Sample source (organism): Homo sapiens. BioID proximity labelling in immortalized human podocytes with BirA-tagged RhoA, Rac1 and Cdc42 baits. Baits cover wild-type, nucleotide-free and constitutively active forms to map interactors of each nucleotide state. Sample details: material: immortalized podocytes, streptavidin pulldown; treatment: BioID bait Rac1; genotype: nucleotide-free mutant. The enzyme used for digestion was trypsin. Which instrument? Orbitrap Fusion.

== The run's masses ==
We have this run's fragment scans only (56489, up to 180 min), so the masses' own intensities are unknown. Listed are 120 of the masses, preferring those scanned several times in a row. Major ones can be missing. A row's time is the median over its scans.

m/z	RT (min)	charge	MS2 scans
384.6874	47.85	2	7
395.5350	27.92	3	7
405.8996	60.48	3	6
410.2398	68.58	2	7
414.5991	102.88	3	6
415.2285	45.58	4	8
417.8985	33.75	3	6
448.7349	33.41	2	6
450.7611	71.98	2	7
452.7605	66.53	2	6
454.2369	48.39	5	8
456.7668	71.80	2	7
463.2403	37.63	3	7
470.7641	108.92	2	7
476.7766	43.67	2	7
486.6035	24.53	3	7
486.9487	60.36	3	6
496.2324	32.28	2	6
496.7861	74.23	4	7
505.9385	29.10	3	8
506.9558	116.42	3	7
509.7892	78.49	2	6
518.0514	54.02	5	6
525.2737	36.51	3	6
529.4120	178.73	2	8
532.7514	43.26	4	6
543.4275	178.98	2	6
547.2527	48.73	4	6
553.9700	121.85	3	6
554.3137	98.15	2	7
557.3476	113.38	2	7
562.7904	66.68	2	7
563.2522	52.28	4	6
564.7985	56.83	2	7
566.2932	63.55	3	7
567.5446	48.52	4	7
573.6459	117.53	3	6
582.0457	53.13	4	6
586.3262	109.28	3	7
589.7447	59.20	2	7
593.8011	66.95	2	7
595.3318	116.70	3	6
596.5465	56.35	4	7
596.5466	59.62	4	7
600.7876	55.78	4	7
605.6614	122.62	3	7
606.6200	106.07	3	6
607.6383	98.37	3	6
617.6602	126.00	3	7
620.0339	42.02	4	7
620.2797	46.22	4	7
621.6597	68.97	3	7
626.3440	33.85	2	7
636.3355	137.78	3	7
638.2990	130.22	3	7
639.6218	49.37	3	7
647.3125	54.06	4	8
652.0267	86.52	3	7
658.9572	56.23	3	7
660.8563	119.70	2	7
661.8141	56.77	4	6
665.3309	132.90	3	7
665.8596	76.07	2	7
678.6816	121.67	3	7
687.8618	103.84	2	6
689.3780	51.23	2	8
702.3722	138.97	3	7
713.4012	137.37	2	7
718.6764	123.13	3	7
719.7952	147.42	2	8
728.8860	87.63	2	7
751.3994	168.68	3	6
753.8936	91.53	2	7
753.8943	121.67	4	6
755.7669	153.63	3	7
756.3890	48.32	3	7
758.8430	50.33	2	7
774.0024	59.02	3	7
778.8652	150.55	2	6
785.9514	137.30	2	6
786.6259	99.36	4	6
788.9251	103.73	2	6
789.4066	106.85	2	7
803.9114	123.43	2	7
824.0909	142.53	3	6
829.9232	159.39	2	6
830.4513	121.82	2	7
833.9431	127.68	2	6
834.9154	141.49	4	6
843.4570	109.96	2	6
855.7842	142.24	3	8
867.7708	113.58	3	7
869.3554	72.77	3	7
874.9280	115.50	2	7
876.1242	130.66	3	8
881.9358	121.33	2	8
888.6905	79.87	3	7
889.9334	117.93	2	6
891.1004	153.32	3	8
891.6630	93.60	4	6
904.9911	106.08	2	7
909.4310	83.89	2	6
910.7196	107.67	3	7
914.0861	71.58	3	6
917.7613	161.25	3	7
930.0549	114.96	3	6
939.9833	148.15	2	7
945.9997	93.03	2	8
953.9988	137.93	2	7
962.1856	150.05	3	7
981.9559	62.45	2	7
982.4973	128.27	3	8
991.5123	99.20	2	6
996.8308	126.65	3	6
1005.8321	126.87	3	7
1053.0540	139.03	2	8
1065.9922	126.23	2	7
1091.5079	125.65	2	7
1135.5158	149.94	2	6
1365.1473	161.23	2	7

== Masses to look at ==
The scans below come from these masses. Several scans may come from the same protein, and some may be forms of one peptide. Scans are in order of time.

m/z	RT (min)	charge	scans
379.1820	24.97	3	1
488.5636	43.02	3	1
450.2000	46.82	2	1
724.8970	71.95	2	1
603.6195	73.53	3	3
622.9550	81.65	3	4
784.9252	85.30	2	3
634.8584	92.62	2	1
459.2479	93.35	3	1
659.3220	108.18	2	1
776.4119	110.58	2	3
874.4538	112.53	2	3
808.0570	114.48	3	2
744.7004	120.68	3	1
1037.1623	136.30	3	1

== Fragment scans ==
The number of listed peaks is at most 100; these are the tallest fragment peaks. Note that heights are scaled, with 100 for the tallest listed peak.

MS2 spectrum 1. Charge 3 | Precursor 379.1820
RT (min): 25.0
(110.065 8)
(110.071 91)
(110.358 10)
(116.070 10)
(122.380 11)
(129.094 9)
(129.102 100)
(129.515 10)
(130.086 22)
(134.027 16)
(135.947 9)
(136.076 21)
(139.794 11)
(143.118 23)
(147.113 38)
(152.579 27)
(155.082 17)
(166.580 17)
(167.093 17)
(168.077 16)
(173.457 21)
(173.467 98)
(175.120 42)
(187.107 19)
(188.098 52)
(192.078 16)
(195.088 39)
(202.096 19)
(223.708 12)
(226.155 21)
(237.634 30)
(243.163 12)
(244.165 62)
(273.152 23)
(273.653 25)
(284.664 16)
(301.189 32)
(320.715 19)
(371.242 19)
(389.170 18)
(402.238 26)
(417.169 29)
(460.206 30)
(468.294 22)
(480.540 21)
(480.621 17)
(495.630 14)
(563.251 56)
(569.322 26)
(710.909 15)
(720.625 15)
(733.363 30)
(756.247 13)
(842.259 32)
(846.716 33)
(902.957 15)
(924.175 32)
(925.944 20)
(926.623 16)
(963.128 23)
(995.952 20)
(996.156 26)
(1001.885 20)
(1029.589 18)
Proposed peptides:
* AHGHGIC[Carboxymethyl]TGPK, probability 98%
Protein: Junctophilin-1 (JPH1, Q9HDC5) (or a close relative)
Peak identities: 110.071 is imm H, 129.102 is y1-H2O, 130.086 is y1-NH3, 147.113 is y1, 202.096 is b4^2, 226.155 is y2-H2O, 244.165 is y2, 301.189 is y3, 389.170 is int HGHG, 402.238 is y4, 460.206 is b5, 563.251 is y5, 733.363 is y7

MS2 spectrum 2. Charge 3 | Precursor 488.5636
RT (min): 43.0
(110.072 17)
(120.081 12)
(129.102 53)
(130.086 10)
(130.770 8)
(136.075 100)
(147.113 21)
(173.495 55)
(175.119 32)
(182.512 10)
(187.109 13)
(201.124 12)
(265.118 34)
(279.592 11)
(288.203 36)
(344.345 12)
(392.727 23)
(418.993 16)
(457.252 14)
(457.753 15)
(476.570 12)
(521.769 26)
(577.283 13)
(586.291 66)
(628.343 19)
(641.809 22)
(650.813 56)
Proposed peptides:
* YEEEERPNEIR, probability 99%
Protein: CXADR-like membrane protein (CLMP, Q9H6B4)
Peak identities: 136.075 is imm Y, 175.119 is y1, 265.118 is a2, 288.203 is y2, 392.727 is y6^2, 457.252 is y7^2, 457.753 is y7^2 13C, 521.769 is y8^2, 577.283 is y9-H2O^2, 586.291 is y9^2, 628.343 is y5, 641.809 is y10-H2O^2, 650.813 is y10^2

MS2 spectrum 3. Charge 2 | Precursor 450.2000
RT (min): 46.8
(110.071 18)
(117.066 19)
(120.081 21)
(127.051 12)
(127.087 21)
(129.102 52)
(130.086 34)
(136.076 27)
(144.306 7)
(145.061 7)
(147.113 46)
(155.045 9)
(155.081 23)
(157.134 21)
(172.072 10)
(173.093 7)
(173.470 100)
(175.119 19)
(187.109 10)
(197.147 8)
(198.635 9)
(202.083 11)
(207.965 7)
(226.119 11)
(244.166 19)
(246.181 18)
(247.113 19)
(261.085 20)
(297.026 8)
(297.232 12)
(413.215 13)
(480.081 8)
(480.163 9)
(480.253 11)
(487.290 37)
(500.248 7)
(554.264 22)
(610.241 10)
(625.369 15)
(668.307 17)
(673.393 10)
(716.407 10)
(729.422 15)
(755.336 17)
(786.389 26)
Proposed peptides:
* GSSNFC[Carboxymethyl]VK, probability 99%
Protein: S-adenosylhomocysteine hydrolase-like protein 1 (AHCYL1, O43865)
Peak identities: 117.066 is a2, 120.081 is imm F, 127.051 is b2-H2O, 129.102 is y1-H2O, 130.086 is y1-NH3, 145.061 is b2, 147.113 is y1, 246.181 is y2, 554.264 is y4, 668.307 is y5, 755.336 is y6

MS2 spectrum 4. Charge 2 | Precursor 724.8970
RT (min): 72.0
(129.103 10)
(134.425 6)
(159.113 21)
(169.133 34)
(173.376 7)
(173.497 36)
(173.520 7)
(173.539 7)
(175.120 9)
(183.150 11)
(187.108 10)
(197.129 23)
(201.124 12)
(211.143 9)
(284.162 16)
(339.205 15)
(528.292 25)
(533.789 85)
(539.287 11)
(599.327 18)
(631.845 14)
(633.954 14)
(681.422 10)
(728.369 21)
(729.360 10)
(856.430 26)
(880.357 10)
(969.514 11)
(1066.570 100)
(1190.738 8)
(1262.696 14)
Proposed peptides:
* SVPVPLQEAPQQR, probability 99%
Protein: SH3 and PX domain-containing protein 2B (SH3PXD2B, A1X283)
Peak identities: 159.113 is a2, 169.133 is int VP-CO, 175.120 is y1, 183.150 is int PL-CO, 187.108 is b2, 197.129 is int VP, 211.143 is int PL, 284.162 is b3, 339.205 is int PLQ, 528.292 is y4, 533.789 is y9^2, 539.287 is int PLQEA, 599.327 is y5, 631.845 is y11^2, 728.369 is y6, 856.430 is y7, 969.514 is y8, 1066.570 is y9, 1262.696 is y11

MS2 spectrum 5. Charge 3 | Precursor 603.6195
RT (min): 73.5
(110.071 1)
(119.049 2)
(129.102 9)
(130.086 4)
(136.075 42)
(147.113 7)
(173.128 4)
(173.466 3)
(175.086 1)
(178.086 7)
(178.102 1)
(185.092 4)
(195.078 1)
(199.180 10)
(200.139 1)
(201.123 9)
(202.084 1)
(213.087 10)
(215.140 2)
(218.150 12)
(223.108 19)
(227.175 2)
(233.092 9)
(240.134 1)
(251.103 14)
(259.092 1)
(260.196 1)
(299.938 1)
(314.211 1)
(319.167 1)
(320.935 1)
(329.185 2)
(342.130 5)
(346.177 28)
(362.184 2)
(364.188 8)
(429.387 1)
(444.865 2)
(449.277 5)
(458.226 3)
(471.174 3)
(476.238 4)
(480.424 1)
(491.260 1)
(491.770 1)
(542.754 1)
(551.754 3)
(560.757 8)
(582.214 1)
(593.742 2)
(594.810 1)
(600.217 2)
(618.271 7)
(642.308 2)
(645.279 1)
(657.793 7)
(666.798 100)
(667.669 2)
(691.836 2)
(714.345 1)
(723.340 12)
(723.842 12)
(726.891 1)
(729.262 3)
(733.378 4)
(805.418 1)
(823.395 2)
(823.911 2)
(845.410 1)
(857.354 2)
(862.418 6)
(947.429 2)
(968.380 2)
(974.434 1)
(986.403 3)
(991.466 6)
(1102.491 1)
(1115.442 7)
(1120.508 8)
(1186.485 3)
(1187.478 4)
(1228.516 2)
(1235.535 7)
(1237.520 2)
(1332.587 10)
Proposed peptides:
* YSLIPDEEEEKEEAK, probability 99%
Protein: Zinc finger CCHC domain-containing protein 17 (ZCCHC17, Q9NP64)
Peak identities: 129.102 is y1-H2O, 130.086 is y1-NH3, 136.075 is imm Y, 147.113 is y1, 185.092 is int PD-CO, 199.180 is int LI-CO, 200.139 is y2-H2O, 201.123 is y2-NH3, 213.087 is int PD, 218.150 is y2, 223.108 is a2, 227.175 is int LI, 233.092 is b2-H2O, 251.103 is b2, 259.092 is int EE, 314.211 is int SLI, 329.185 is y3-H2O, 342.130 is int PDE, 346.177 is b3-H2O, 364.188 is b3, 458.226 is y4-H2O, 471.174 is int PDEE, 476.238 is y4, 551.754 is y9-H2O^2, 560.757 is y9^2, 600.217 is int PDEEE, 618.271 is y10^2, 657.793 is y11-H2O^2, 666.798 is y11^2, 723.340 is y12^2, 723.842 is y12^2 13C, 729.262 is int PDEEEE, 733.378 is y6, 823.395 is y14^2, 862.418 is y7, 974.434 is y8-NH3, 991.466 is y8, 1102.491 is y9-H2O, 1120.508 is y9, 1235.535 is y10, 1332.587 is y11

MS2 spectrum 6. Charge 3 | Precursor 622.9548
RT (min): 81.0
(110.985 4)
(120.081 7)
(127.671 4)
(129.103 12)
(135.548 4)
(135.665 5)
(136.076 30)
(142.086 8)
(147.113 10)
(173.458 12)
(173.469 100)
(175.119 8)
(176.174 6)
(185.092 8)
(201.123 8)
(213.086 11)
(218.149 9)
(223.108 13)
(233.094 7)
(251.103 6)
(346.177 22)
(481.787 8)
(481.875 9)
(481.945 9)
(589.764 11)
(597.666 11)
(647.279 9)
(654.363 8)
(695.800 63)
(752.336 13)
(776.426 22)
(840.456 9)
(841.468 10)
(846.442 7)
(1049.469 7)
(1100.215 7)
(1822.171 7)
Compared with scan 5, this peptide measures about 58.01 Da heavier. The peaks in common include scan 5's b2, y1 and y2. Shifted by that mass, divided by the ion's charge: scan 5's y8 to 1049.469, y9^2 to 589.764, y10^2 to 647.279, y11^2 to 695.800, y12^2 to 752.336.
Proposed peptides:
* YSLIPDEEEEK[Carboxymethyl]EEAK, probability 70%
* something else, probability 30%
Protein: Zinc finger CCHC domain-containing protein 17 (ZCCHC17, Q9NP64), if the peptide is right
Peak identities: 129.103 is y1-H2O, 136.076 is imm Y, 147.113 is y1, 185.092 is int PD-CO, 201.123 is y2-NH3, 213.086 is int PD, 218.149 is y2, 223.108 is a2, 233.094 is b2-H2O, 251.103 is b2, 346.177 is b3-H2O, 589.764 is y9^2, 647.279 is y10^2, 695.800 is y11^2, 752.336 is y12^2, 1049.469 is y8

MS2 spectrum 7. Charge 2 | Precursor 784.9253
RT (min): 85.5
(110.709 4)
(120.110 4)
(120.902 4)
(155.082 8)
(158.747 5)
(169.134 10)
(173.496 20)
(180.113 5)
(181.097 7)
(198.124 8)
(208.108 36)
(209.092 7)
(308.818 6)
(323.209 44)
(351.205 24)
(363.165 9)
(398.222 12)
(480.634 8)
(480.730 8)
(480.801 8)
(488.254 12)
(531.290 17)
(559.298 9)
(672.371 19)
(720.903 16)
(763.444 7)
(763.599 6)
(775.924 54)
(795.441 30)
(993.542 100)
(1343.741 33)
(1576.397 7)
Proposed peptides:
* QPPGPVPTPPLPSER, probability 90%
Protein: ARF GTPase-activating protein GIT1 (GIT1, Q9Y2X7)
Peak identities: 155.082 is int PG, 198.124 is a2, 208.108 is b2-H2O, 209.092 is b2-NH3, 351.205 is int PGPV, 363.165 is b4-NH3, 398.222 is y7^2, 488.254 is y4, 559.298 is b6-NH3, 672.371 is y13^2, 720.903 is y14^2, 775.924 is prec-H2O^2, 795.441 is y7, 993.542 is y9, 1343.741 is y13

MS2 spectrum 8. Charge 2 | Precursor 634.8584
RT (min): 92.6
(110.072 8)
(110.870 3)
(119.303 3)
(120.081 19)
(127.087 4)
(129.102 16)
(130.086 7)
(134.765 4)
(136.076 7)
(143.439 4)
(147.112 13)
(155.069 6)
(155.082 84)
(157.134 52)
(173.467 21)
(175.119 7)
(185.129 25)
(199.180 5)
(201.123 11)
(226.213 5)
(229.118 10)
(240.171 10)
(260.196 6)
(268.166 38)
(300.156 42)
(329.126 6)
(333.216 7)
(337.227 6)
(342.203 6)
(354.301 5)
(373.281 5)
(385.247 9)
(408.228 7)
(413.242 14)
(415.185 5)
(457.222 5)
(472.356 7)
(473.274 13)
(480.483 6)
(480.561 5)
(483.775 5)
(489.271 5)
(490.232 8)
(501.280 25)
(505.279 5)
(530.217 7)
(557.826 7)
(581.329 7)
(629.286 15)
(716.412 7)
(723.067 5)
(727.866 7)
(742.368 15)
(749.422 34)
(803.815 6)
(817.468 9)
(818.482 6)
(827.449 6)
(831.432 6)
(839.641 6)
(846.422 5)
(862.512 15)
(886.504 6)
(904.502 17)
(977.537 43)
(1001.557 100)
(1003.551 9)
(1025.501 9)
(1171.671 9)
Proposed peptides:
* PGLPSTEDVILK, probability 99%
Protein: ARF GTPase-activating protein GIT1 (GIT1, Q9Y2X7)
Peak identities: 127.087 is a2, 129.102 is y1-H2O, 130.086 is y1-NH3, 147.112 is y1, 155.082 is b2, 240.171 is a3, 260.196 is y2, 268.166 is b3, 373.281 is y3, 415.185 is int PSTE, 472.356 is y4, 501.280 is y9^2, 557.826 is y10^2, 716.412 is y6, 817.468 is y7, 886.504 is y8-H2O, 904.502 is y8, 1001.557 is y9, 1171.671 is y11

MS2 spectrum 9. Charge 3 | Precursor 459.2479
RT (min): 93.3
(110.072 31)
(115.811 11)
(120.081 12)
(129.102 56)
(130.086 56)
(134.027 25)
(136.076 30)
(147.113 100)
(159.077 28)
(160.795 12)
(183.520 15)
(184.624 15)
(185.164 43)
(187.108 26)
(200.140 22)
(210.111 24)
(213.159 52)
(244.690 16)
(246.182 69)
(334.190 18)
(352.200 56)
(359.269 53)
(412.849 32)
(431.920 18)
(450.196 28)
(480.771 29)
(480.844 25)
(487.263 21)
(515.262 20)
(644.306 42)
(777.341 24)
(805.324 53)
Proposed peptides:
* TLHYEC[Carboxymethyl]IVLVK, probability 99%
Protein: ADP-sugar pyrophosphatase (NUDT5, Q9UKK9)
Peak identities: 110.072 is imm H, 129.102 is y1-H2O, 130.086 is y1-NH3, 136.076 is imm Y, 147.113 is y1, 185.164 is int IV-CO, 213.159 is int IV, 246.182 is y2, 334.190 is b3-H2O, 352.200 is b3, 359.269 is y3, 487.263 is int C[Carboxymethyl]IVL, 515.262 is b4, 644.306 is b5, 805.324 is b6

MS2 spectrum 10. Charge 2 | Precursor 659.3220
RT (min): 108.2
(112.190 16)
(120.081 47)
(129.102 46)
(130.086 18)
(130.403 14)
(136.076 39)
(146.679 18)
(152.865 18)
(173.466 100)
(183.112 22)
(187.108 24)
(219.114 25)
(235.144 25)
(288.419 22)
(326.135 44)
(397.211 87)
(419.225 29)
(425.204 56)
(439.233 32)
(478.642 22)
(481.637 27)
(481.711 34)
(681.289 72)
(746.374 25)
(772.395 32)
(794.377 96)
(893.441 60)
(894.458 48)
Proposed peptides:
* [Gln->pyro-Glu]-QVDVVITC[Carboxymethyl]TGNK, probability 90%
Protein: S-adenosylhomocysteine hydrolase-like protein 1 (AHCYL1, O43865)
Peak identities: 129.102 is y1-H2O, 130.086 is y1-NH3, 183.112 is a2, 326.135 is b3, 397.211 is a4, 419.225 is y4, 425.204 is b4, 681.289 is y6, 794.377 is y7, 893.441 is y8

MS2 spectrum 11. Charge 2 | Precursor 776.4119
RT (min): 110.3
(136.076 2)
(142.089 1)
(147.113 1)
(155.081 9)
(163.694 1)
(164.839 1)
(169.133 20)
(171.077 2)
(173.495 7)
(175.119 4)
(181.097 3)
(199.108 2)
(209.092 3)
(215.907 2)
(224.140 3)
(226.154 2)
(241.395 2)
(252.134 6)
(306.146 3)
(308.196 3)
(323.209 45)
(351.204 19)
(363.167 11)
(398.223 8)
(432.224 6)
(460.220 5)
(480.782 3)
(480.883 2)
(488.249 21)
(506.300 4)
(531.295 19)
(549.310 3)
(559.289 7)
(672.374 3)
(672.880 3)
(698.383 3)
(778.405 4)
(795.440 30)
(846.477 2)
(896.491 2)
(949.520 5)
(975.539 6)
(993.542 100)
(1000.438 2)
Compared with scan 7, this peptide measures about 17.03 Da lighter. Recurring here: scan 7's y4, y7, y7^2, y9 and y13^2.
Proposed peptides:
* [Gln->pyro-Glu]-QPPGPVPTPPLPSER, probability 99%
Protein: ARF GTPase-activating protein GIT1 (GIT1, Q9Y2X7)
Peak identities: 155.081 is int PG, 175.119 is y1, 181.097 is a2, 199.108 is int PT, 209.092 is b2, 252.134 is int PPG, 306.146 is b3, 308.196 is int PPL, 351.204 is int PGPV, 363.167 is b4, 398.223 is y7^2, 432.224 is a5, 460.220 is b5, 488.249 is y4, 506.300 is int PTPPL, 531.295 is a6, 559.289 is b6, 672.374 is y13^2, 672.880 is y13^2 13C, 698.383 is y6, 778.405 is y7-NH3, 795.440 is y7, 896.491 is y8, 975.539 is y9-H2O, 993.542 is y9

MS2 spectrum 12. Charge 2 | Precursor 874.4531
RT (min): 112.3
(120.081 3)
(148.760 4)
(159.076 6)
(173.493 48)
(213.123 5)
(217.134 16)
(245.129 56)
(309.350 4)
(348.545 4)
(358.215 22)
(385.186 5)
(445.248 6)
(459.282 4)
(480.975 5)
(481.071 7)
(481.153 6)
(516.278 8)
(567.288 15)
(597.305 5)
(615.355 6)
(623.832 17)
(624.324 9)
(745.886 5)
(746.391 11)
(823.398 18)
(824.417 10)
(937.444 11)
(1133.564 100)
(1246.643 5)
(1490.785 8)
Proposed peptides:
* SAVPFLPVNPEYSATR, probability 90%
Protein: ARF GTPase-activating protein GIT1 (GIT1, Q9Y2X7)
Peak identities: 120.081 is imm F, 159.076 is b2, 217.134 is int PF-CO, 245.129 is int PF, 358.215 is int PFL, 567.288 is y10^2, 597.305 is y5, 615.355 is b6, 623.832 is y11^2, 745.886 is y13^2, 823.398 is y7, 937.444 is y8, 1133.564 is y10, 1246.643 is y11, 1490.785 is y13

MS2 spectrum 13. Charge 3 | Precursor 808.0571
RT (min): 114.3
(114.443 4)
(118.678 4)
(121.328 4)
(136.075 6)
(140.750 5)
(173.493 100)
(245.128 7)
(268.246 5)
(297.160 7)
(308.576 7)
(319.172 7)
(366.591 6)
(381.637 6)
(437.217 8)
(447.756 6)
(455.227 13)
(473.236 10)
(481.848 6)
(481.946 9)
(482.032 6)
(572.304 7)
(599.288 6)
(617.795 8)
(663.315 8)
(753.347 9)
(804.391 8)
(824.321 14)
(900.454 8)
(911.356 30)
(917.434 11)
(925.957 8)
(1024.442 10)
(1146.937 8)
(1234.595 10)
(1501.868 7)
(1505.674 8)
Proposed peptides:
* GVSASAVPFTPSSPLLSC[Carboxymethyl]SQEGSR, probability 90%
Protein: ARF GTPase-activating protein GIT1 (GIT1, Q9Y2X7)
Peak identities: 245.128 is y2-NH3, 297.160 is b4-H2O, 319.172 is y3, 455.227 is b6-H2O, 473.236 is b6, 572.304 is b7, 617.795 is y11^2, 663.315 is y6, 753.347 is y14^2, 824.321 is y7, 911.356 is y8, 917.434 is y17-NH3^2, 1024.442 is y9, 1234.595 is y11, 1505.674 is y14

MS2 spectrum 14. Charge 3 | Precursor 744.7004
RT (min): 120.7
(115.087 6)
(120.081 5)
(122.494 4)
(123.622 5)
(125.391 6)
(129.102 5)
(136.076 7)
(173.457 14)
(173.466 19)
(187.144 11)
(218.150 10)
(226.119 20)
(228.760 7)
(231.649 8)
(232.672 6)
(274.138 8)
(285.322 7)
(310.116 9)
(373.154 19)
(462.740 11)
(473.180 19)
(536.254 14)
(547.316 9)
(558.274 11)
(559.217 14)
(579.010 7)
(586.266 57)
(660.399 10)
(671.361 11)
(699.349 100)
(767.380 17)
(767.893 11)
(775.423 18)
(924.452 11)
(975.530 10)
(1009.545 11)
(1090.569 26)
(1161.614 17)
Proposed peptides:
* N[Deamidated]GHYIIPQM[Oxidation]ADSLDLSELAK, probability 95%
Protein: ARF GTPase-activating protein GIT1 (GIT1, Q9Y2X7)
Peak identities: 129.102 is y1-H2O, 136.076 is imm Y, 218.150 is y2, 226.119 is int PQ, 310.116 is b3, 373.154 is int PQM[Oxidation], 462.740 is b8^2, 473.180 is b4, 536.254 is b9^2, 547.316 is y5, 558.274 is a5, 559.217 is int PQM[Oxidation]AD, 586.266 is b5, 660.399 is y6, 699.349 is b6, 767.380 is y14^2, 775.423 is y7, 924.452 is b8, 975.530 is y9, 1090.569 is y10, 1161.614 is y11

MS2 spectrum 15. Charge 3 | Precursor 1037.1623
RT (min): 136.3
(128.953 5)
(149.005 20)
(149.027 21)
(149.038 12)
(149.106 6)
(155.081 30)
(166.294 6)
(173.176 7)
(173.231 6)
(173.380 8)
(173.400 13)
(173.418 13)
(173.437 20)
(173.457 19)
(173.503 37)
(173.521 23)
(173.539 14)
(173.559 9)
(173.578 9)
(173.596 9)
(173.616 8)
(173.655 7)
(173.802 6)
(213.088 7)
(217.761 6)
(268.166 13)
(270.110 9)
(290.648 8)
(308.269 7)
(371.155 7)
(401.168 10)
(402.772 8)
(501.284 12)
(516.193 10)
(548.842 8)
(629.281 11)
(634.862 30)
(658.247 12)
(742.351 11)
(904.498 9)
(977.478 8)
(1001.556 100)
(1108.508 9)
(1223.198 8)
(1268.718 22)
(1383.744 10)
Against scan 8, the neutral mass is about 1840.76 Da heavier. Recurring here: scan 8's y8, y9 and y9^2.
Proposed peptides:
* EEDFHPELESLDGDLDPGLPSTEDVILK, probability 60%
* something else, probability 40%
Protein: ARF GTPase-activating protein GIT1 (GIT1, Q9Y2X7), if the peptide is right
Peak identities: 268.166 is int PGL, 270.110 is int DPG, 401.168 is int LDGD, 501.284 is y9^2, 629.281 is int PSTEDV, 634.862 is y12^2, 658.247 is b5, 904.498 is y8, 1001.556 is y9, 1268.718 is y12, 1383.744 is y13

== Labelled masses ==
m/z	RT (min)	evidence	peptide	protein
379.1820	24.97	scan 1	AHGHGIC[Carboxymethyl]TGPK	JPH1 (or a close relative)
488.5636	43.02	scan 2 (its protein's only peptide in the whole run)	YEEEERPNEIR	CLMP (rests on one peptide)
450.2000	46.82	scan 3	GSSNFC[Carboxymethyl]VK	AHCYL1
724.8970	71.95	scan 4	SVPVPLQEAPQQR	SH3PXD2B
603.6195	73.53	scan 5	YSLIPDEEEEKEEAK	ZCCHC17
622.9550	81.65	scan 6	YSLIPDEEEEK[Carboxymethyl]EEAK (uncertain)	ZCCHC17, if the peptide is right
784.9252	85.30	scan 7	QPPGPVPTPPLPSER	GIT1
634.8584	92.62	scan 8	PGLPSTEDVILK	GIT1
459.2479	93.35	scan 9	TLHYEC[Carboxymethyl]IVLVK	NUDT5
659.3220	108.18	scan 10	[Gln->pyro-Glu]-QVDVVITC[Carboxymethyl]TGNK	AHCYL1
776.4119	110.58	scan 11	[Gln->pyro-Glu]-QPPGPVPTPPLPSER	GIT1
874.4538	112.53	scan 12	SAVPFLPVNPEYSATR	GIT1
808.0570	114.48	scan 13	GVSASAVPFTPSSPLLSC[Carboxymethyl]SQEGSR	GIT1
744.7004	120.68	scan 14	N[Deamidated]GHYIIPQM[Oxidation]ADSLDLSELAK	GIT1
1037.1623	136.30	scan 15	EEDFHPELESLDGDLDPGLPSTEDVILK (uncertain)	GIT1, if the peptide is right

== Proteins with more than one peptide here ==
- Scans 3 and 10: 2 peptides of S-adenosylhomocysteine hydrolase-like protein 1 (AHCYL1, O43865). These scans cover residues 101-108 and 366-377 of its 530 residues.
- Scans 7, 8, 11, 12, 13 and 14: 5 peptides of ARF GTPase-activating protein GIT1 (GIT1, Q9Y2X7). These scans cover residues 243-262, 310-325, 473-487, 559-582 and 637-648 of its 761 residues. Scan 15 may belong here too.